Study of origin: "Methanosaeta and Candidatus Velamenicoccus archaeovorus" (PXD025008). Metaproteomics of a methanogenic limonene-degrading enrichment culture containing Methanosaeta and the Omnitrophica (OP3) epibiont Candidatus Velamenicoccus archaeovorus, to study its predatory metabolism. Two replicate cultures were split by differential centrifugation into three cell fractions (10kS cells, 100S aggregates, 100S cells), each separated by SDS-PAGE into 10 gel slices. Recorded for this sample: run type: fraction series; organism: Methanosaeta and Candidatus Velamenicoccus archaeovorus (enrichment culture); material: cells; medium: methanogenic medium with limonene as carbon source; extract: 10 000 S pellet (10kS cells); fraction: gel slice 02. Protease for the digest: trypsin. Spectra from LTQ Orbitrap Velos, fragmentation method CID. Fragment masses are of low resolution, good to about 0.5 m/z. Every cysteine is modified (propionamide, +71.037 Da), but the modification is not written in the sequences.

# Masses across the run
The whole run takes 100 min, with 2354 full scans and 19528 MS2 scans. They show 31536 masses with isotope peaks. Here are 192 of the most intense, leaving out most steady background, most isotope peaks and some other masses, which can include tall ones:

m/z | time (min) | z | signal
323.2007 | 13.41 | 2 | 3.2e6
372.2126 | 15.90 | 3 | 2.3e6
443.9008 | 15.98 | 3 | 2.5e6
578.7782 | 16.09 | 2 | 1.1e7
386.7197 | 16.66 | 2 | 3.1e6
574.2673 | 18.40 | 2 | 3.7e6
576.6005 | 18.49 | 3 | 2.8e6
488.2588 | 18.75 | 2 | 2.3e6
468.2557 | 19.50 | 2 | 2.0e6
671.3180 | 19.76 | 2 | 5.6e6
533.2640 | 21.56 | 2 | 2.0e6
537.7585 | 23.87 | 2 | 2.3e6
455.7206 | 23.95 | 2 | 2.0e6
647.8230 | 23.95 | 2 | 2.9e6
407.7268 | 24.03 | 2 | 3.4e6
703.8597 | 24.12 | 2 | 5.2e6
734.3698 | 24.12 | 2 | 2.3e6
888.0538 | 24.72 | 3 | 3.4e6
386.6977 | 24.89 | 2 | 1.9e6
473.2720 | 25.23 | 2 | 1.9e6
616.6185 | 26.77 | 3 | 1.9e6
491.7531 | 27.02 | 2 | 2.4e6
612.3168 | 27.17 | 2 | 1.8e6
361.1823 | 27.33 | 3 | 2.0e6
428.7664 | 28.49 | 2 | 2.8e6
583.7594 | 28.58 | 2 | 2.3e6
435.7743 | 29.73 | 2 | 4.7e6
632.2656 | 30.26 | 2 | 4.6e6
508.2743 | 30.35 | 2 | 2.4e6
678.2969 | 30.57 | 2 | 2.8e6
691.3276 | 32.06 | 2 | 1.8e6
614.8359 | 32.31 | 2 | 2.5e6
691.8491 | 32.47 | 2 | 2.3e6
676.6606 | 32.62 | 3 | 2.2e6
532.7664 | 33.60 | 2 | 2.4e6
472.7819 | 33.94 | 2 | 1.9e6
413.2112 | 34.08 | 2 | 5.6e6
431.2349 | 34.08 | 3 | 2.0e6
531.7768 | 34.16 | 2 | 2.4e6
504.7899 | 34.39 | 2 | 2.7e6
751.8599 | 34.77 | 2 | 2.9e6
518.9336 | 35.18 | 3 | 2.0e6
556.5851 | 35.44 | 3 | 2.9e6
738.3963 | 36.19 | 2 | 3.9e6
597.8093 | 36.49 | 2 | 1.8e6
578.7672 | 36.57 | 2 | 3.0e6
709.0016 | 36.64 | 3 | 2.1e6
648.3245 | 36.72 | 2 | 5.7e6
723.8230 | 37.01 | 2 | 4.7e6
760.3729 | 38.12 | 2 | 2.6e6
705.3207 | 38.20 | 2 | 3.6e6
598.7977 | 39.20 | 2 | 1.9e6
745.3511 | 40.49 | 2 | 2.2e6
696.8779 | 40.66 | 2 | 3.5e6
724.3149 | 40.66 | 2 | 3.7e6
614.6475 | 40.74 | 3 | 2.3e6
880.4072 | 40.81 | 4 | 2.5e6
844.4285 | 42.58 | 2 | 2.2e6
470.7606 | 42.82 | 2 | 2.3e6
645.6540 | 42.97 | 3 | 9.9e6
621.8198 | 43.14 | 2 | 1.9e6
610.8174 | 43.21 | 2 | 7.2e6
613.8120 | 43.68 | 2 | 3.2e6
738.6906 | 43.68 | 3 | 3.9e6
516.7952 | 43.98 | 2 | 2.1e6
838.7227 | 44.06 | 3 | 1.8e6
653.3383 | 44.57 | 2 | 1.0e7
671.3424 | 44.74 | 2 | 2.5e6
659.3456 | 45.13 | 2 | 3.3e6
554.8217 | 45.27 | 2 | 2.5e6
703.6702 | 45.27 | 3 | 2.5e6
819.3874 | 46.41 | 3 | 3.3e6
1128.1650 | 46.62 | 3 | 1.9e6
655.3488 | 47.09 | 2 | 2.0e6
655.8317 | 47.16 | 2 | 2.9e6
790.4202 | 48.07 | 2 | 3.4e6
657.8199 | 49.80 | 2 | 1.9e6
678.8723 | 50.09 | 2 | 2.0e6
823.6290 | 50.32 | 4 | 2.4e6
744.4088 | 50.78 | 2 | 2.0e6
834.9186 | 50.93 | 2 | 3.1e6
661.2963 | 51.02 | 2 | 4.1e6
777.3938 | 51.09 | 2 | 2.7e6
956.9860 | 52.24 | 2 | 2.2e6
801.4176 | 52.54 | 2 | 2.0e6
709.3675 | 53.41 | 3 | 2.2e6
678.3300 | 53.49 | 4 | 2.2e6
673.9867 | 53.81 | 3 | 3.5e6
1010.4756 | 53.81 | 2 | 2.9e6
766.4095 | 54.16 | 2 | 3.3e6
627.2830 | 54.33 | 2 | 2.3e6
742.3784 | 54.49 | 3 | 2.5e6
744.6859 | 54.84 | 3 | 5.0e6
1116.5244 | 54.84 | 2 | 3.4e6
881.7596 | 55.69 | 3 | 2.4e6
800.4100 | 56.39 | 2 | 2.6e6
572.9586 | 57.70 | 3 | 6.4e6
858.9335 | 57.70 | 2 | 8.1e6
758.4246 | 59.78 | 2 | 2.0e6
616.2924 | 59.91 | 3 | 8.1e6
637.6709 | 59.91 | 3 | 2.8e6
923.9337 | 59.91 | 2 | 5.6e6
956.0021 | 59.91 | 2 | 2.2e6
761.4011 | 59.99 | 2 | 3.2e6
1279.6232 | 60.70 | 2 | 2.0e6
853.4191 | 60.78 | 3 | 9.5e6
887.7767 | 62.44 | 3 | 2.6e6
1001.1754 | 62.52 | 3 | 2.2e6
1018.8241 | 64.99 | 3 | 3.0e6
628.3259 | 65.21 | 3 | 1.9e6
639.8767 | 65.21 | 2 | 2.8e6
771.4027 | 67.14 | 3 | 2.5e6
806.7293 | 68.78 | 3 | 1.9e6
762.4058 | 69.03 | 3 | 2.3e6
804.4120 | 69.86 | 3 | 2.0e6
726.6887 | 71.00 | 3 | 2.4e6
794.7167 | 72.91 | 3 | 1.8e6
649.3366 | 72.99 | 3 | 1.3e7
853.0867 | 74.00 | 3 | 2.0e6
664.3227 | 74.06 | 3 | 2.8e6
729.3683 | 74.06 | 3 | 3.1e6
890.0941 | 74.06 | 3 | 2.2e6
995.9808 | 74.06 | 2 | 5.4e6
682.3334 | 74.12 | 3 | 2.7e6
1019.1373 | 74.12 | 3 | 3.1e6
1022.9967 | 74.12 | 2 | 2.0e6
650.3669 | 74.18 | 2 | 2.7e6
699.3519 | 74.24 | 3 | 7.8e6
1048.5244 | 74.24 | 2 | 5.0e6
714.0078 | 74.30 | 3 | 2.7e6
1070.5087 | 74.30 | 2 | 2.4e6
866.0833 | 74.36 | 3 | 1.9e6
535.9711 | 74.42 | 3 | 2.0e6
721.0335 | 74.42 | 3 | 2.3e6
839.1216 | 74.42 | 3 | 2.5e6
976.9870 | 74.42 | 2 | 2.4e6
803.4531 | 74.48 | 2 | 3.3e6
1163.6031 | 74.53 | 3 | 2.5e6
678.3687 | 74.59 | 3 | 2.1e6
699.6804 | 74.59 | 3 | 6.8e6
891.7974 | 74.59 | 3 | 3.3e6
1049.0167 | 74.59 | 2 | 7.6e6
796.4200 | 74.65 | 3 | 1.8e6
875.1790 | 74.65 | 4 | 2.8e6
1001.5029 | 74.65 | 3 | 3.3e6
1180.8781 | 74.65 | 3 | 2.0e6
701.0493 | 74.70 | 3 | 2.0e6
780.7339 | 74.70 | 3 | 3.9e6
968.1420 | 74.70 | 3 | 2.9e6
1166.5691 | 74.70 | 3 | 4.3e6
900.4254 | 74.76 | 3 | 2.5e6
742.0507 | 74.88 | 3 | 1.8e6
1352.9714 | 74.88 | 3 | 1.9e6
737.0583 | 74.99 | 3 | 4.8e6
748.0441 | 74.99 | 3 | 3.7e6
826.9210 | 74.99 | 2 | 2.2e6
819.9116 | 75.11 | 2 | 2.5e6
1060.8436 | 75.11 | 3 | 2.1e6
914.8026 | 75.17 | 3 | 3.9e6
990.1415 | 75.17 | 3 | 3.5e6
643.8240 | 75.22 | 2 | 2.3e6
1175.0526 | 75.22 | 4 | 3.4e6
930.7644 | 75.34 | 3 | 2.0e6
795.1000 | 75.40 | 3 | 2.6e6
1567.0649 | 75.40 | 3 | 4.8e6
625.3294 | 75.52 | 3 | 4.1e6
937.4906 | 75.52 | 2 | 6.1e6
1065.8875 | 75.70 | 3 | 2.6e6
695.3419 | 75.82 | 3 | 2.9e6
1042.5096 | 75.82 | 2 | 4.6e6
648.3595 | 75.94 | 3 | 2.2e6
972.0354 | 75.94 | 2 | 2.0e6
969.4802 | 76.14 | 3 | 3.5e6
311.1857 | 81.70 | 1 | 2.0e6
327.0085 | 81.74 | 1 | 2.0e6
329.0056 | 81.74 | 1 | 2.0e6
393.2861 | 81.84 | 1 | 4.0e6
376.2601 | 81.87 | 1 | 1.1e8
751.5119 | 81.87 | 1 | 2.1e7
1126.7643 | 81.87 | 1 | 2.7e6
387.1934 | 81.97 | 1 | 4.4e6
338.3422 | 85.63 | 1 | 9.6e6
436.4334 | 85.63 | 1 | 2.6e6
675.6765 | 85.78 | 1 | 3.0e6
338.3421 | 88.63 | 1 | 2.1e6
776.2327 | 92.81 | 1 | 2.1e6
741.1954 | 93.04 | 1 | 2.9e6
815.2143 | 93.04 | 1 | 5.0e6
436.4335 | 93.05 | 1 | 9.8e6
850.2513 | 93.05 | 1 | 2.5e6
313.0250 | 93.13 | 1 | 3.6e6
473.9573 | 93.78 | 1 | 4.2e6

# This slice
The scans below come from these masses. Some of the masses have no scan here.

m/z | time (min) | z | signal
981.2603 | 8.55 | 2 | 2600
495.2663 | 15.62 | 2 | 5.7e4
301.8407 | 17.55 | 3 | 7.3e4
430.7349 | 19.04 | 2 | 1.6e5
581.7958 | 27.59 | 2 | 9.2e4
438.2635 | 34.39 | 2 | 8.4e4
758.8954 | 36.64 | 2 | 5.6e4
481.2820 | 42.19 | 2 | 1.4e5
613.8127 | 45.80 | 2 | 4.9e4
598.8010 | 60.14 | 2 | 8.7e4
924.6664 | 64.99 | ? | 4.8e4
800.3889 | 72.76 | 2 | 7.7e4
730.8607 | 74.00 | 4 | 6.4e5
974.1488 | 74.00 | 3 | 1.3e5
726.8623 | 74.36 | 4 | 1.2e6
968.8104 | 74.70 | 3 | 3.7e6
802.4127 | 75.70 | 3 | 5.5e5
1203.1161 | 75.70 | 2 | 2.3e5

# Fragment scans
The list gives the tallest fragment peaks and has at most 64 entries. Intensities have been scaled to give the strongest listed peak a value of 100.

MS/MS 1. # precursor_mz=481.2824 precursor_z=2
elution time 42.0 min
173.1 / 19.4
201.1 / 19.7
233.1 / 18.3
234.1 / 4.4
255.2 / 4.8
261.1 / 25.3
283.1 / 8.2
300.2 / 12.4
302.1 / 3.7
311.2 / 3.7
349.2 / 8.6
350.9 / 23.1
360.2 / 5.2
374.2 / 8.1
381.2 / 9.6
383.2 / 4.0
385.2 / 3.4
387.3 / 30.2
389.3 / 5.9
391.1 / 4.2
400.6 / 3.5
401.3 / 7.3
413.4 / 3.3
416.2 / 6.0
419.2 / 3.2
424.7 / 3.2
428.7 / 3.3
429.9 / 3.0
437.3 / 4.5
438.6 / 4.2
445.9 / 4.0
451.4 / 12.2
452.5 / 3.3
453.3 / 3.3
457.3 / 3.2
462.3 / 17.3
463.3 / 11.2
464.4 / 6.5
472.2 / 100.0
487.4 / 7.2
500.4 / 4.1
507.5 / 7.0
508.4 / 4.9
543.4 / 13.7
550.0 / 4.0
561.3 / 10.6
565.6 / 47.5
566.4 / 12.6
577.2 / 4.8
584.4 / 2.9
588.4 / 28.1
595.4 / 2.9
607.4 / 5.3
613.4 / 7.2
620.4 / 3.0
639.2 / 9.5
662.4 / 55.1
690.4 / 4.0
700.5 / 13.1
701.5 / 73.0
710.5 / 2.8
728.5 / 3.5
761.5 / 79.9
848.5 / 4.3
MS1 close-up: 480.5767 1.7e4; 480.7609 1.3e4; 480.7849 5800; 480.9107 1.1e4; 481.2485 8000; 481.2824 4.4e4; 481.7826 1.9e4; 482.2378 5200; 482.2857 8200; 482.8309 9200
Suggested sequence: SLVTVLDSK (prob. 99%)
Fragment matches: 234.1 -> y2, 349.2 -> y3, 462.3 -> y4, 561.3 -> y5, 662.4 -> y6, 761.5 -> y7, 381.2 -> y7++, 201.1 -> b2, 300.2 -> b3, 401.3 -> b4, 500.4 -> b5, 613.4 -> b6, 728.5 -> b7, 543.4 -> y5-H2O, 283.1 -> b3-NH3, 383.2 -> b4-H2O, 595.4 -> b6-H2O, 710.5 -> b7-H2O, 173.1 -> a2, 472.2 -> p-H2O++

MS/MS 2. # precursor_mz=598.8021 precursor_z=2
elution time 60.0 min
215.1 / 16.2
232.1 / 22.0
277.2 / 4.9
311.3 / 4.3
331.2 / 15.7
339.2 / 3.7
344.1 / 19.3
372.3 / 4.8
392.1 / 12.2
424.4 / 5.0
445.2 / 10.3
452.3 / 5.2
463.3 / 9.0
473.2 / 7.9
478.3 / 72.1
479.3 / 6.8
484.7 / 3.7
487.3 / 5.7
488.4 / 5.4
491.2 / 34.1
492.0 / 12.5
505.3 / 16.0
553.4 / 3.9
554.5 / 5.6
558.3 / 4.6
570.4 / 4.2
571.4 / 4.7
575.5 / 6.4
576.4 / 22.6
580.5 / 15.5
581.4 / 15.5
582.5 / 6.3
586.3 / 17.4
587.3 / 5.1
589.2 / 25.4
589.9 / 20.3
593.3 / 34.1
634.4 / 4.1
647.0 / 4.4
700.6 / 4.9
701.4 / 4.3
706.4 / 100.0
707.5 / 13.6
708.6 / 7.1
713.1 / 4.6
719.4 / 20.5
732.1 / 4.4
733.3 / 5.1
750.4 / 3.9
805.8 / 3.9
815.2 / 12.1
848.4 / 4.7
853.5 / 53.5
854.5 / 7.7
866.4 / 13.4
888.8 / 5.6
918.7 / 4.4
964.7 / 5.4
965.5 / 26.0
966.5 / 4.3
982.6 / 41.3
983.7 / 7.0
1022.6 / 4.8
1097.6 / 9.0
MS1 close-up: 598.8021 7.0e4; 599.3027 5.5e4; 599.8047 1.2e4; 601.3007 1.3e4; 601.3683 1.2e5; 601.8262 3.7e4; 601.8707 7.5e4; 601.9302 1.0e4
Suggested sequence: VDEFIDFVGR (prob. 99%)
Fragment matches: 232.1 -> y2, 331.2 -> y3, 478.3 -> y4, 593.3 -> y5, 706.4 -> y6, 853.5 -> y7, 982.6 -> y8, 1097.6 -> y9, 215.1 -> b2, 344.1 -> b3, 491.2 -> b4, 719.4 -> b6, 866.4 -> b7, 965.5 -> b8, 1022.6 -> b9, 473.2 -> b4-H2O, 586.3 -> b5-H2O, 848.4 -> b7-H2O, 463.3 -> a4, 576.4 -> a5 or y5-NH3, 479.3 -> y4 13C, 587.3 -> b5-H2O 13C, 707.5 -> y6 13C, 854.5 -> y7 13C, 966.5 -> b8 13C, 983.7 -> y8 13C

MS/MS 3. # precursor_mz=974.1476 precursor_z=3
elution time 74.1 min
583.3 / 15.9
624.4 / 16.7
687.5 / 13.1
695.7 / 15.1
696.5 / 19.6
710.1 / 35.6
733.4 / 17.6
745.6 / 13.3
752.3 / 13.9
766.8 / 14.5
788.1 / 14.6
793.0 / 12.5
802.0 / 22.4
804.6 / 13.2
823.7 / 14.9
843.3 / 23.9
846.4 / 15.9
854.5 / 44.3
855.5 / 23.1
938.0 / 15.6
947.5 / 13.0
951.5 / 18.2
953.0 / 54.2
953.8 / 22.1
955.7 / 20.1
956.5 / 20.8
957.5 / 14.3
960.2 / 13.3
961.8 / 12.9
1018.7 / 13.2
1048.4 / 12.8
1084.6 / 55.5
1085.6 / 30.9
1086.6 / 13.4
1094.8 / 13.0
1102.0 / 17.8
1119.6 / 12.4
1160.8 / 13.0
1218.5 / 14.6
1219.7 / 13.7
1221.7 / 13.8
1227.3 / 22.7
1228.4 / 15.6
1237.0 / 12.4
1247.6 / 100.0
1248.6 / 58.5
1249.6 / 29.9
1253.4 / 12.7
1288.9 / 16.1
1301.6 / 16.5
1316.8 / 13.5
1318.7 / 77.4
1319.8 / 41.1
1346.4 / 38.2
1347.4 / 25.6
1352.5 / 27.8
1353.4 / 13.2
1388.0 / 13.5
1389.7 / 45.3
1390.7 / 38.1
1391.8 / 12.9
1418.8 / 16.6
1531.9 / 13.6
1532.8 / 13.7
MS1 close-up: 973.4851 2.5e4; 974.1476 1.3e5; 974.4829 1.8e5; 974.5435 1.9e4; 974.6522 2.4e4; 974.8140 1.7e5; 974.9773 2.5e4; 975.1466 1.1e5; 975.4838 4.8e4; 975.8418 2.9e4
Suggested sequence: TKGEGM(+15.99)ILSDAVEAIAAYDDGTIDLHAK (prob. 99%)
Fragment matches: 583.3 -> y5, 696.5 -> y6, 854.5 -> y8, 1084.6 -> y10, 1247.6 -> y11, 624.4 -> y11++, 1318.7 -> y12, 1389.7 -> y13, 1094.8 -> y21++, 1253.4 -> y24++, 1346.4 -> y26++, 733.4 -> b7, 846.4 -> b8, 1119.6 -> b11, 1418.8 -> b14, 710.1 -> b14++, 1531.9 -> b15, 766.8 -> b15++, 802.0 -> b16++, 1227.3 -> b24++, 1352.5 -> b26++, 1388.0 -> b27++, 951.5 -> y9-H2O, 793.0 -> b16-H2O++, 855.5 -> y8 13C, 1085.6 -> y10 13C, 1248.6 -> y11 13C, 1319.8 -> y12 13C, 1390.7 -> y13 13C, 1532.8 -> b15 13C

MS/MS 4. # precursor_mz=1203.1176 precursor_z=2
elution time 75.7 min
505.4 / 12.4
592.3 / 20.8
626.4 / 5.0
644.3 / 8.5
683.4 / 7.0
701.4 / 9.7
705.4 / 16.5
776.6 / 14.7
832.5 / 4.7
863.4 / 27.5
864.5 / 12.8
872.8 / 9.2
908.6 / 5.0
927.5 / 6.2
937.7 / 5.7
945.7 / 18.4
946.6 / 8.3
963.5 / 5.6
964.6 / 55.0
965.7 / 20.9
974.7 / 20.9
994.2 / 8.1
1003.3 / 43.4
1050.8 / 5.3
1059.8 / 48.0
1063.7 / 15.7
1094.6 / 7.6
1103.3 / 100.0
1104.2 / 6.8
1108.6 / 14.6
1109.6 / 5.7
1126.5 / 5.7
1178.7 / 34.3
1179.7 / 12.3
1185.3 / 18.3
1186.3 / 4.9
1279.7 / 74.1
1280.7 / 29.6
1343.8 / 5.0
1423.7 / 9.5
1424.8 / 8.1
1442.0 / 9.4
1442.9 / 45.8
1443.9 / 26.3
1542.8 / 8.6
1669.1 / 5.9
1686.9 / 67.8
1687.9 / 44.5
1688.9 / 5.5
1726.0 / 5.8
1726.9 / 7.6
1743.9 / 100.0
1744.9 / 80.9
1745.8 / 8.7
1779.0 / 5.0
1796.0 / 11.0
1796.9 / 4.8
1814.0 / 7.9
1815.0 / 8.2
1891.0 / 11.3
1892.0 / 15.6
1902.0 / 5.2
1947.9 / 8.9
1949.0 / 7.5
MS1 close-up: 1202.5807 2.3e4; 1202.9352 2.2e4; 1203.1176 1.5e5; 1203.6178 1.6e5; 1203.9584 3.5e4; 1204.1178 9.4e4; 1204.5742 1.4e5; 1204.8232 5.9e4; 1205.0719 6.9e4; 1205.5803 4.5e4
Suggested sequence: SISLGGFGPFYTDVTSALSSLGTK (prob. 99%)
Fragment matches: 505.4 -> y5, 592.3 -> y6, 705.4 -> y7, 776.6 -> y8, 863.4 -> y9, 964.6 -> y10, 1063.7 -> y11, 1178.7 -> y12, 1279.7 -> y13, 1442.9 -> y14, 1686.9 -> y16, 1743.9 -> y17, 872.8 -> y17++, 1891.0 -> y18, 1947.9 -> y19, 974.7 -> y19++, 1003.3 -> y20++, 1059.8 -> y21++, 1103.3 -> y22++, 963.5 -> b10, 1126.5 -> b11, 1542.8 -> b15, 1814.0 -> b18, 1726.0 -> y17-H2O, 1726.9 -> y17-NH3, 994.2 -> y20-H2O++, 1050.8 -> y21-H2O++, 644.3 -> b7-H2O, 701.4 -> b8-H2O, 1108.6 -> b11-H2O, 1423.7 -> b14-H2O, 1796.0 -> b18-H2O, 864.5 -> y9 13C, 965.7 -> y10 13C, 1179.7 -> y12 13C, 1280.7 -> y13 13C, 1424.8 -> b14-H2O 13C, 1443.9 -> y14 13C, 1687.9 -> y16 13C, 1744.9 -> y17 13C, 1815.0 -> b18 13C, 1892.0 -> y18 13C, 1949.0 -> y19 13C

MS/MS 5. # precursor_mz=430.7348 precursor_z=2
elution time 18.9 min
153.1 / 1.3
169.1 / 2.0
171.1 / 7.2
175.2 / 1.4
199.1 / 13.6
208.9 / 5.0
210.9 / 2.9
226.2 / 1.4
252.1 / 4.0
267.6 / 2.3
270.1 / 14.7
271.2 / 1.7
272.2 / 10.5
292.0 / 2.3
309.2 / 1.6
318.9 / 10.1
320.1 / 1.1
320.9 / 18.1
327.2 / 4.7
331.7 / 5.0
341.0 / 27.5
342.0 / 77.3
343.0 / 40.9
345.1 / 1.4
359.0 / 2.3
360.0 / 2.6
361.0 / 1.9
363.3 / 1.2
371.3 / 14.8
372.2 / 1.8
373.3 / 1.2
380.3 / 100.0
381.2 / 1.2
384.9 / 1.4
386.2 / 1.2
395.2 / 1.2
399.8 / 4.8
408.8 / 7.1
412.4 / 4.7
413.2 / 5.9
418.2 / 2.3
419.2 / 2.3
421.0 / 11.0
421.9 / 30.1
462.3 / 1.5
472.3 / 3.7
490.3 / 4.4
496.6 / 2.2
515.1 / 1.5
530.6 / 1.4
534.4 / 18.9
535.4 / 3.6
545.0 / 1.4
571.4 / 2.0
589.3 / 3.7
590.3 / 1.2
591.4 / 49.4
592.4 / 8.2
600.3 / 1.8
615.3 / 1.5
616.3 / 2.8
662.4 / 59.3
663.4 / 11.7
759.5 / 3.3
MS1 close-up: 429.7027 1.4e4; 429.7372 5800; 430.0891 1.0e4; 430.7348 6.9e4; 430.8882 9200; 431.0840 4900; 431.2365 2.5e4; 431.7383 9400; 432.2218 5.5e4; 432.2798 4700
Suggested sequence: TPAGYVPR (prob. 99%)
Fragment matches: 272.2 -> y2, 371.3 -> y3, 534.4 -> y4, 591.4 -> y5, 662.4 -> y6, 759.5 -> y7, 380.3 -> y7++, 199.1 -> b2, 270.1 -> b3, 327.2 -> b4, 490.3 -> b5, 589.3 -> b6, 252.1 -> b3-H2O, 472.3 -> b5-H2O, 171.1 -> a2, 421.9 -> p-H2O++, 372.2 -> y3 13C, 535.4 -> y4 13C, 590.3 -> b6 13C, 592.4 -> y5 13C, 663.4 -> y6 13C

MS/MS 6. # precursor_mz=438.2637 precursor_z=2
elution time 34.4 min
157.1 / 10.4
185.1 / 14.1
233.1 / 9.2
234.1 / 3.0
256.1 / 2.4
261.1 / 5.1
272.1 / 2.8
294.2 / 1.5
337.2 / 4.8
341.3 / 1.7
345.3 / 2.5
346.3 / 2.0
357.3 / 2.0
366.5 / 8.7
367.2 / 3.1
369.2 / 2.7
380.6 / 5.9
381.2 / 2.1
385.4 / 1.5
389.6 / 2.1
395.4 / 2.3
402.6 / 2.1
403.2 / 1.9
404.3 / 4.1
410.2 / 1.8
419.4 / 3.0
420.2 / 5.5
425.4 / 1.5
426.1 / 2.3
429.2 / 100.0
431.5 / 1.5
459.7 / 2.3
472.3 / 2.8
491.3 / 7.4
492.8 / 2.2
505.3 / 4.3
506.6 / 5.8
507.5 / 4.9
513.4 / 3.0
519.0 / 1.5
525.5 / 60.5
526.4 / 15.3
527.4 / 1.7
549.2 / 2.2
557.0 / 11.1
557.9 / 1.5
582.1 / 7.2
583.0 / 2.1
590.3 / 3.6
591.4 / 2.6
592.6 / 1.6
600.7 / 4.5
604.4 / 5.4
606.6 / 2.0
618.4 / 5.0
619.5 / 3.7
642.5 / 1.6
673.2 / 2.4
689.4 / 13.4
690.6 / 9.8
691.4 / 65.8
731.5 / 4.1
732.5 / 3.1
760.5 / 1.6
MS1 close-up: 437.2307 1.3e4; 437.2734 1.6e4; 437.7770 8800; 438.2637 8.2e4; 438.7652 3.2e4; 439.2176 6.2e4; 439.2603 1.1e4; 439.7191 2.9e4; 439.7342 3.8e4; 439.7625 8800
Suggested sequence: ALSLSGISK (prob. 99%)
Fragment matches: 234.1 -> y2, 404.3 -> y4, 491.3 -> y5, 604.4 -> y6, 691.4 -> y7, 185.1 -> b2, 272.1 -> b3, 472.3 -> b5, 367.2 -> b4-H2O, 157.1 -> a2, 357.3 -> a4, 429.2 -> p-H2O++

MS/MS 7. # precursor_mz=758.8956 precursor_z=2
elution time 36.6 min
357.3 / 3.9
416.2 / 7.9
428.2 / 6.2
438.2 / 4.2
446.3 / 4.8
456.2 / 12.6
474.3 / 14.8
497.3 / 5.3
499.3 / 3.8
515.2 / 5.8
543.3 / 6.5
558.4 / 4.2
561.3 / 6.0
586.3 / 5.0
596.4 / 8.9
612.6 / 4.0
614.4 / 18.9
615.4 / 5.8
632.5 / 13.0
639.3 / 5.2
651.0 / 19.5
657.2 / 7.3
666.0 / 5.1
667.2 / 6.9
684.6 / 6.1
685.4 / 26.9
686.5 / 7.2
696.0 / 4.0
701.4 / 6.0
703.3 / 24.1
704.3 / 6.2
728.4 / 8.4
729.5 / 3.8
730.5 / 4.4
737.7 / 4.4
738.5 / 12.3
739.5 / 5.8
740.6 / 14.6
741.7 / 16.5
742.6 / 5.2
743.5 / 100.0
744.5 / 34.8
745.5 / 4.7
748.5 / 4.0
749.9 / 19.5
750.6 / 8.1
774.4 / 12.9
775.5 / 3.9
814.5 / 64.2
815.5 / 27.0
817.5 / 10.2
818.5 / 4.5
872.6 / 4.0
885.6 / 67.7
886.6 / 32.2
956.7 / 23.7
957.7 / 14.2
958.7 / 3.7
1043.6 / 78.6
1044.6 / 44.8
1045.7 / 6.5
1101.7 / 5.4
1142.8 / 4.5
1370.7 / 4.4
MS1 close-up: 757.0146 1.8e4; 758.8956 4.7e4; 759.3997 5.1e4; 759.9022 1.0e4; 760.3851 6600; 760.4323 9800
Suggested sequence: SETGVSAAAPSVEALK (prob. 99%)
Fragment matches: 743.5 -> y7, 814.5 -> y8, 885.6 -> y9, 956.7 -> y10, 1043.6 -> y11, 1142.8 -> y12, 651.0 -> y14++, 474.3 -> b5, 561.3 -> b6, 632.5 -> b7, 703.3 -> b8, 774.4 -> b9, 1370.7 -> b15, 357.3 -> b4-H2O, 456.2 -> b5-H2O, 543.3 -> b6-H2O, 614.4 -> b7-H2O, 685.4 -> b8-H2O, 446.3 -> a5, 749.9 -> p-H2O++, 615.4 -> b7-H2O 13C, 686.5 -> b8-H2O 13C, 704.3 -> b8 13C, 744.5 -> y7 13C, 775.5 -> b9 13C, 815.5 -> y8 13C, 886.6 -> y9 13C, 957.7 -> y10 13C, 1044.6 -> y11 13C

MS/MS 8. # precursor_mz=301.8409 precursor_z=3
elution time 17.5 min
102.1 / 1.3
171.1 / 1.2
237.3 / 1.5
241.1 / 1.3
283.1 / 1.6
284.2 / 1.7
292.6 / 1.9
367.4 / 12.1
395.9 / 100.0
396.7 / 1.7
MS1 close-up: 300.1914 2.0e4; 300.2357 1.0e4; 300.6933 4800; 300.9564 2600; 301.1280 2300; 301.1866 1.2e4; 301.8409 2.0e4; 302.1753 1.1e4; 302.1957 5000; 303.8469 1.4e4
Suggested sequence: IGMEVAKR (prob. 90%)
Fragment matches: 367.4 -> y6++, 395.9 -> y7++

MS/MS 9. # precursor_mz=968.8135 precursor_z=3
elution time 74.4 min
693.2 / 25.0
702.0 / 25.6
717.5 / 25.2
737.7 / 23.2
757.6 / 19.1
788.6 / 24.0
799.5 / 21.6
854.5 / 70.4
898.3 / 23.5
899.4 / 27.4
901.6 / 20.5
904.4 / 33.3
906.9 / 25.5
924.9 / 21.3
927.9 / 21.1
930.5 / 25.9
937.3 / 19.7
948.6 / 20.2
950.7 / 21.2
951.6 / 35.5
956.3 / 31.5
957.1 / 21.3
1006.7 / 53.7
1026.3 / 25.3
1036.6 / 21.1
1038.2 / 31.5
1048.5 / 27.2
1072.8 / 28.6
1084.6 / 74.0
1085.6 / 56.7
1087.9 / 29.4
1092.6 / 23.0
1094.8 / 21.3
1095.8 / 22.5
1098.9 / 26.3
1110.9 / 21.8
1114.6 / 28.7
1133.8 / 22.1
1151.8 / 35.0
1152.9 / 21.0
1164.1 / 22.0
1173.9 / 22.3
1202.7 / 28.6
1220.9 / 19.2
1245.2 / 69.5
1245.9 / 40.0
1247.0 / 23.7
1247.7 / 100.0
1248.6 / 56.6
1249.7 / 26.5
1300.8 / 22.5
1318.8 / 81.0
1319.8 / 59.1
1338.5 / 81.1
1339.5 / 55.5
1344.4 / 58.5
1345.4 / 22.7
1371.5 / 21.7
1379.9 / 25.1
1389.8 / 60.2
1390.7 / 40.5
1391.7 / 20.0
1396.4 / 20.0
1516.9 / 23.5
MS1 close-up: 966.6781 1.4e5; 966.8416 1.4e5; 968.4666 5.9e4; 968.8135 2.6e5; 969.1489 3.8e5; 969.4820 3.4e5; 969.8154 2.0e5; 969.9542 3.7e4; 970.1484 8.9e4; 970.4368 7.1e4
Compared with scan 3, this peptide measures about 16.00 Da lighter. Recurring here: that scan's y8, y10, y11, y12, y13 and y21++. Moved by the same mass, divided by the ion's charge: that scan's b7 to 717.5, b14++ to 702.0, b26++ to 1344.4, b27++ to 1379.9, y24++ to 1245.2.
Suggested sequence: TKGEGMILSDAVEAIAAYDDGTIDLHAK (prob. 99%)
Fragment matches: 854.5 -> y8, 1084.6 -> y10, 1247.7 -> y11, 1318.8 -> y12, 1389.8 -> y13, 901.6 -> y17++, 937.3 -> y18++, 1038.2 -> y20++, 1094.8 -> y21++, 1245.2 -> y24++, 1338.5 -> y26++, 717.5 -> b7, 1202.7 -> b12, 702.0 -> b14++, 1026.3 -> b20++, 1344.4 -> b26++, 1379.9 -> b27++, 1085.6 -> y10 13C, 1248.6 -> y11 13C, 1319.8 -> y12 13C, 1390.7 -> y13 13C

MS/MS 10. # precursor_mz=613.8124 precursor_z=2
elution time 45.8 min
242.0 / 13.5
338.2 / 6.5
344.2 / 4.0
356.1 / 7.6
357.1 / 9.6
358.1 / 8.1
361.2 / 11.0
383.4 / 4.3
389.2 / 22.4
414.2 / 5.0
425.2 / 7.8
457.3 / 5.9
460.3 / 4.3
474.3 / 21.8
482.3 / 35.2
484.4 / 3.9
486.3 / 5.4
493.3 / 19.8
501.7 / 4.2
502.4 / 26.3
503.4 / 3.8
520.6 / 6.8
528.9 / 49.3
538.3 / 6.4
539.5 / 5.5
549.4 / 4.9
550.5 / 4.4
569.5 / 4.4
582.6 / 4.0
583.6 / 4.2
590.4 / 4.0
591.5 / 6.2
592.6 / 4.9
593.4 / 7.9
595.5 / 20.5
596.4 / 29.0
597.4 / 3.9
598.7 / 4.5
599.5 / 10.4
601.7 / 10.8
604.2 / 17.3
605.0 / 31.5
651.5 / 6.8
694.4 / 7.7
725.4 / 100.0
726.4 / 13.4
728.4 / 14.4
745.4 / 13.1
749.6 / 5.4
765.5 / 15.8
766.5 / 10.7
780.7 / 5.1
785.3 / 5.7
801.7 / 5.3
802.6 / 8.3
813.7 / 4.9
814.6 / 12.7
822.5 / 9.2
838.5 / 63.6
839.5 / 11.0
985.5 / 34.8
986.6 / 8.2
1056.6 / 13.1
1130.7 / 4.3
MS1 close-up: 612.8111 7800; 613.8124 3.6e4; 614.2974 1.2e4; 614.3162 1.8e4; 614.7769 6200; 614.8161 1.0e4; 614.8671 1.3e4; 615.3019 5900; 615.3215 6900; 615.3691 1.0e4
Suggested sequence: GLAFINEGSYR (prob. 99%)
Fragment matches: 338.2 -> y2, 425.2 -> y3, 482.3 -> y4, 725.4 -> y6, 838.5 -> y7, 985.5 -> y8, 493.3 -> y8++, 1056.6 -> y9, 528.9 -> y9++, 389.2 -> b4, 502.4 -> b5, 745.4 -> b7, 802.6 -> b8, 593.4 -> y5-H2O, 599.5 -> b6-NH3, 728.4 -> b7-NH3, 605.0 -> p-H2O++, 503.4 -> b5 13C, 726.4 -> y6 13C, 839.5 -> y7 13C, 986.6 -> y8 13C

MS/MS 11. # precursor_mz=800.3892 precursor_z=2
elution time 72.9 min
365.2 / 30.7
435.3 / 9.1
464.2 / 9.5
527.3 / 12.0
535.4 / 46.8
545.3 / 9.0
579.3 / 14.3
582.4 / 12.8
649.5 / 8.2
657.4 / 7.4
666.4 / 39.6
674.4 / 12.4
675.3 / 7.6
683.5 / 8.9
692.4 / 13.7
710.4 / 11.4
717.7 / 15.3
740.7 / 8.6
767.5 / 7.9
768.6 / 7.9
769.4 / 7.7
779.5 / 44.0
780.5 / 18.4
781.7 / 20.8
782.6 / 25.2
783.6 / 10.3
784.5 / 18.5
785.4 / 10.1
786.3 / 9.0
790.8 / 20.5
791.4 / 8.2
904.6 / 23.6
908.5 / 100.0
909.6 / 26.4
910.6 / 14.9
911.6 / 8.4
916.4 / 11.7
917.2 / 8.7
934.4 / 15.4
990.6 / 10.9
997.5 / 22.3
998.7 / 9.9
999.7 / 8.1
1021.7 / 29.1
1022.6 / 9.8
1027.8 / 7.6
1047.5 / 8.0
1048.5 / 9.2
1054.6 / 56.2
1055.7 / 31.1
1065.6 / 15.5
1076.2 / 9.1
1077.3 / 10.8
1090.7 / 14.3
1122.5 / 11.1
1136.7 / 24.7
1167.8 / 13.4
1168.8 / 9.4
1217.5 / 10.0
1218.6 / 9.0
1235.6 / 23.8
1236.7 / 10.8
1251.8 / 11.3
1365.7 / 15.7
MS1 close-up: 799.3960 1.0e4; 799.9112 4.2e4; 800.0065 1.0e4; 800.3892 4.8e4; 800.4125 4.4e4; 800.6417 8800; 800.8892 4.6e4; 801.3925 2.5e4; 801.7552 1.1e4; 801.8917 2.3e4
Suggested sequence: FSNDDIELMGIFAK (prob. 99%)
Fragment matches: 365.2 -> y3, 535.4 -> y5, 666.4 -> y6, 779.5 -> y7, 908.5 -> y8, 1021.7 -> y9, 1136.7 -> y10, 1251.8 -> y11, 1365.7 -> y12, 683.5 -> y12++, 464.2 -> b4, 579.3 -> b5, 692.4 -> b6, 934.4 -> b8, 1065.6 -> b9, 1122.5 -> b10, 1235.6 -> b11, 916.4 -> b8-H2O, 1047.5 -> b9-H2O, 1048.5 -> b9-NH3, 1217.5 -> b11-H2O, 674.4 -> b6-H2O or y12-H2O++, 791.4 -> p-H2O++, 780.5 -> y7 13C, 909.6 -> y8 13C, 917.2 -> b8-H2O 13C, 1022.6 -> y9 13C, 1236.7 -> b11 13C

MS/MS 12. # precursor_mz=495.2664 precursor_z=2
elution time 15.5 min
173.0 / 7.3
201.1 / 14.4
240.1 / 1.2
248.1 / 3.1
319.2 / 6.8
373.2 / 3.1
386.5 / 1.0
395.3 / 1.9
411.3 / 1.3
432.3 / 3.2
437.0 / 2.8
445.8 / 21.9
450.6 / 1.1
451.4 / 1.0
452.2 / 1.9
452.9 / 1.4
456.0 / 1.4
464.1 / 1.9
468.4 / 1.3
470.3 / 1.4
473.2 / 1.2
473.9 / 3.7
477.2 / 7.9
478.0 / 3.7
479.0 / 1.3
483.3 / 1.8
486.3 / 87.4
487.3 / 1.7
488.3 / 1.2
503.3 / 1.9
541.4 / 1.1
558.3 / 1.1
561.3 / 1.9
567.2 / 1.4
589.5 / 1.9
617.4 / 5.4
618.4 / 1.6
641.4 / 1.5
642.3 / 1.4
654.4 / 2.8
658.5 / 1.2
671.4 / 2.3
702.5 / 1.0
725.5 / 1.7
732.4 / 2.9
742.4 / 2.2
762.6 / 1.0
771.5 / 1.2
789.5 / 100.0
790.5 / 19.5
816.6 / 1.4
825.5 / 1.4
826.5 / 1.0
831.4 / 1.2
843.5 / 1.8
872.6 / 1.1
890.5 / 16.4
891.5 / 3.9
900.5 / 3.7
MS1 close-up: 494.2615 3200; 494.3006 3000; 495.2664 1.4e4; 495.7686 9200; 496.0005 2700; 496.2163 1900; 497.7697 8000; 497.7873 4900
Suggested sequence: VTEVGDGKGK (prob. 80%)
Fragment matches: 789.5 -> y8, 890.5 -> y9, 445.8 -> y9++, 201.1 -> b2, 437.0 -> y9-H2O++, 173.0 -> a2, 790.5 -> y8 13C, 891.5 -> y9 13C

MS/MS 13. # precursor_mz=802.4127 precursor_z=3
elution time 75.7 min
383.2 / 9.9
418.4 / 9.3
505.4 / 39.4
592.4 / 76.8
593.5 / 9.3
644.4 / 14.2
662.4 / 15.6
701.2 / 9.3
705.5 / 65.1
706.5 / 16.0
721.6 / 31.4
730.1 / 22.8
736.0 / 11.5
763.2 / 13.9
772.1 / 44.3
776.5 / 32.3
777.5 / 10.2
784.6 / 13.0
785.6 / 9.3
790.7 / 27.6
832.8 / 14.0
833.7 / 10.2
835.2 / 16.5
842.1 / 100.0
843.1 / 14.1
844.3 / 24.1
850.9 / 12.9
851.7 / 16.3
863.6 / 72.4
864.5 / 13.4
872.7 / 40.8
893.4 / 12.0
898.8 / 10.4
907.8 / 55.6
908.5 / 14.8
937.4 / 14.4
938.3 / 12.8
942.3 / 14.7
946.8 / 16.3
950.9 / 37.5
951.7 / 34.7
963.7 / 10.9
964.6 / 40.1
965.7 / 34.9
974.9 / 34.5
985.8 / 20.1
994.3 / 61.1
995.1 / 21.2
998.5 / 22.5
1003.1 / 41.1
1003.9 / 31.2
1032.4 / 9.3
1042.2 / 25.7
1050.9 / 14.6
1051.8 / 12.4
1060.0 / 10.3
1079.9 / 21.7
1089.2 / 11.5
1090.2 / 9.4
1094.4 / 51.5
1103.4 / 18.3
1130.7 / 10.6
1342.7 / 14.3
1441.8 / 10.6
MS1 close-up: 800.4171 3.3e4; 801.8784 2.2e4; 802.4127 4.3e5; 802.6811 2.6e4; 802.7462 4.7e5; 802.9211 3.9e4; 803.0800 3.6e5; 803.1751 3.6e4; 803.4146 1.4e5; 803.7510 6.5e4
Same neutral mass as scan 4, at another charge and at about the same time. Shared peaks include that scan's y8, y9, y10, y17++, y19++, y20++, y21++ and y22++.
Suggested sequence: SISLGGFGPFYTDVTSALSSLGTK (prob. 99%)
Fragment matches: 418.4 -> y4, 505.4 -> y5, 592.4 -> y6, 705.5 -> y7, 776.5 -> y8, 863.6 -> y9, 964.6 -> y10, 844.3 -> y16++, 872.7 -> y17++, 974.9 -> y19++, 1003.1 -> y20++, 1060.0 -> y21++, 1103.4 -> y22++, 662.4 -> b7, 1342.7 -> b13, 1441.8 -> b14, 721.6 -> b14++, 772.1 -> b15++, 850.9 -> b17++, 907.8 -> b18++, 950.9 -> b19++, 1079.9 -> b22++, 835.2 -> y16-H2O++, 383.2 -> b4-H2O, 644.4 -> b7-H2O, 763.2 -> b15-H2O++, 842.1 -> b17-H2O++, 1042.2 -> b21-H2O++, 994.3 -> b20++ or y20-H2O++, 593.5 -> y6 13C, 706.5 -> y7 13C, 777.5 -> y8 13C, 864.5 -> y9 13C

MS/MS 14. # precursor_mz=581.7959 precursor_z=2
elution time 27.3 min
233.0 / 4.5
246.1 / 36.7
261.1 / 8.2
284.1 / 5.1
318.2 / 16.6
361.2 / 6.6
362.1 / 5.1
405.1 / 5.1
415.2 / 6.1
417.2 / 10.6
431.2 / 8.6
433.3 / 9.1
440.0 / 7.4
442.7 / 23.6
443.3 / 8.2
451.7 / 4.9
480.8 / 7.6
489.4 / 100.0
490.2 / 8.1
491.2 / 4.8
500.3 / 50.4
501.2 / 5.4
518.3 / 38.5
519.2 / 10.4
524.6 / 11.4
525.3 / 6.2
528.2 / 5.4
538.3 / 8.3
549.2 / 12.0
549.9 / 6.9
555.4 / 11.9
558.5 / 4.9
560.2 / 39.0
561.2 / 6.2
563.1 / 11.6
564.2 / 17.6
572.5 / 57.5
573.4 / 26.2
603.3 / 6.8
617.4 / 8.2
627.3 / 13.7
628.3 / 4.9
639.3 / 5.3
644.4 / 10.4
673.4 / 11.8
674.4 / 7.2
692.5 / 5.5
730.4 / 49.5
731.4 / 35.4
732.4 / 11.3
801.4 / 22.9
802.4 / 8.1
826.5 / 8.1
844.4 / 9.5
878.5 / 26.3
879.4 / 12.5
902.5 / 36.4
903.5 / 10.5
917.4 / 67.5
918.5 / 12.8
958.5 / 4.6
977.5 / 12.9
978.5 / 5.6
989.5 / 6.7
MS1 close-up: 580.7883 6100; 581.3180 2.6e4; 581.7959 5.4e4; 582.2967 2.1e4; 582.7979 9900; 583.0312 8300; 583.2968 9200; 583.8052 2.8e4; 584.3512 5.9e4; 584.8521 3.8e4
Suggested sequence: YPTAGLAQDAR (prob. 99%)
Fragment matches: 246.1 -> y2, 361.2 -> y3, 489.4 -> y4, 560.2 -> y5, 673.4 -> y6, 730.4 -> y7, 801.4 -> y8, 902.5 -> y9, 451.7 -> y9++, 500.3 -> y10++, 261.1 -> b2, 433.3 -> b4, 603.3 -> b6, 674.4 -> b7, 917.4 -> b9, 415.2 -> b4-H2O, 572.5 -> p-H2O++, 561.2 -> y5 13C, 903.5 -> y9 13C, 918.5 -> b9 13C

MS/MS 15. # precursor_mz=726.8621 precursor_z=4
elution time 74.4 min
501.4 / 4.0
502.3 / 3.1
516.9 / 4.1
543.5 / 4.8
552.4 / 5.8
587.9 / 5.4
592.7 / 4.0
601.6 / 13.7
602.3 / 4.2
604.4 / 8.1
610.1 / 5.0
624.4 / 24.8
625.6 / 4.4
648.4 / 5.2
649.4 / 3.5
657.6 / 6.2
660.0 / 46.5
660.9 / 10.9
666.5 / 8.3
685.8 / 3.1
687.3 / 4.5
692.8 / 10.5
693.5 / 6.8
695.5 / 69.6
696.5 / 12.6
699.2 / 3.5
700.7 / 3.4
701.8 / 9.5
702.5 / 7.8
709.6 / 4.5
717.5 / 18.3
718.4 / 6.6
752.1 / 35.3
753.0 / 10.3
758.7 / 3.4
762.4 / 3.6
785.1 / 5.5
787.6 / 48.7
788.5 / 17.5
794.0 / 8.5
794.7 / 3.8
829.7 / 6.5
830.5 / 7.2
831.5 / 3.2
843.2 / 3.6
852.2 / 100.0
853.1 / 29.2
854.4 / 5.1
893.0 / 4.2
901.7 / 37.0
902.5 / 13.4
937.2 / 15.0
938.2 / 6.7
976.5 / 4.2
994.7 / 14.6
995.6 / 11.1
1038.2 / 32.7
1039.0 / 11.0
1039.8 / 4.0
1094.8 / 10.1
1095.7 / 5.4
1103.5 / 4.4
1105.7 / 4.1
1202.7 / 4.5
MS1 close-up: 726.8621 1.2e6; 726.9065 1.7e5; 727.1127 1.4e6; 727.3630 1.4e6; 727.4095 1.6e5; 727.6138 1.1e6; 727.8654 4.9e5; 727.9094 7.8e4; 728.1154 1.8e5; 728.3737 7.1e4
Same neutral mass as scan 9, at another charge and at about the same time. Recurring here: scan 9's b7, b12, b14++, y8, y17++, y18++, y20++ and y21++.
Suggested sequence: TKGEGMILSDAVEAIAAYDDGTIDLHAK (prob. 99%)
Fragment matches: 854.4 -> y8, 624.4 -> y11++, 660.0 -> y12++, 695.5 -> y13++, 752.1 -> y14++, 787.6 -> y15++, 852.2 -> y16++, 901.7 -> y17++, 937.2 -> y18++, 994.7 -> y19++, 1038.2 -> y20++, 1094.8 -> y21++, 604.4 -> b6, 717.5 -> b7, 830.5 -> b8, 1103.5 -> b11, 1202.7 -> b12, 666.5 -> b13++, 701.8 -> b14++, 794.0 -> b16++, 601.6 -> y17+++ or b12++, 692.8 -> b14-H2O++ or y20+++, 718.4 -> b7 13C, 831.5 -> b8 13C

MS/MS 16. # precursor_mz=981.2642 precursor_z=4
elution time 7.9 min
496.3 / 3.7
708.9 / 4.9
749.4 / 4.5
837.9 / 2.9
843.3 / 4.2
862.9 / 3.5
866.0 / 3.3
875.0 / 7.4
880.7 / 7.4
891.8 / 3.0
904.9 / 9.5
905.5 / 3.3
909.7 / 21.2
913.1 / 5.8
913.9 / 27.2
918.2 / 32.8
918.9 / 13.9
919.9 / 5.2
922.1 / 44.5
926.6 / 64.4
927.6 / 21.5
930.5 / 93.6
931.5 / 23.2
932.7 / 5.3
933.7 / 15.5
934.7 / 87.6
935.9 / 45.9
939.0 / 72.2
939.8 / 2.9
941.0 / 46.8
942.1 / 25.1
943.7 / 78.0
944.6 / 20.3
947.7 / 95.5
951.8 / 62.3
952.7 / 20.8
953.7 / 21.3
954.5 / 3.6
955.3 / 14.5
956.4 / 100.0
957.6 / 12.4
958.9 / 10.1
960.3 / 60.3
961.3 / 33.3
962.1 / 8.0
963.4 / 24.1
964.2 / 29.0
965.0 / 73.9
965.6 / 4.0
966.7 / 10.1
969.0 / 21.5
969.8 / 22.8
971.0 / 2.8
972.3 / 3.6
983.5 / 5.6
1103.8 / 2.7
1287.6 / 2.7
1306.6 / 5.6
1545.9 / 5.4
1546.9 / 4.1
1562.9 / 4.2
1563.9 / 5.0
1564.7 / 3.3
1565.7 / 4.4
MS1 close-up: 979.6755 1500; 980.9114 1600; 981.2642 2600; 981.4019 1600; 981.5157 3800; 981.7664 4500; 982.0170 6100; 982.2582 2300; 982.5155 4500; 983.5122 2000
Suggested sequence: none found

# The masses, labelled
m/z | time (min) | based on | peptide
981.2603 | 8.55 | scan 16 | unlabelled
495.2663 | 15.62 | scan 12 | VTEVGDGKGK (uncertain)
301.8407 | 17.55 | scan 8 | IGMEVAKR
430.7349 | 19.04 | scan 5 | TPAGYVPR
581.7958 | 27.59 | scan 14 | YPTAGLAQDAR
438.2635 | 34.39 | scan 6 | ALSLSGISK
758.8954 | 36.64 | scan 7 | SETGVSAAAPSVEALK
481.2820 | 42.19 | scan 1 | SLVTVLDSK
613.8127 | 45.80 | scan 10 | GLAFINEGSYR
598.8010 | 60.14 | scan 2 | VDEFIDFVGR
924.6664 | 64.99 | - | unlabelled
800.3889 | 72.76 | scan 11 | FSNDDIELMGIFAK
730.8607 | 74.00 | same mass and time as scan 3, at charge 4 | TKGEGM(+15.99)ILSDAVEAIAAYDDGTIDLHAK
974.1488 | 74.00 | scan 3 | TKGEGM(+15.99)ILSDAVEAIAAYDDGTIDLHAK
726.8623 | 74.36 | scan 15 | TKGEGMILSDAVEAIAAYDDGTIDLHAK
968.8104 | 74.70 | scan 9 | TKGEGMILSDAVEAIAAYDDGTIDLHAK
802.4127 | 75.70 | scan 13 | SISLGGFGPFYTDVTSALSSLGTK
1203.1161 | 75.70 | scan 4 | SISLGGFGPFYTDVTSALSSLGTK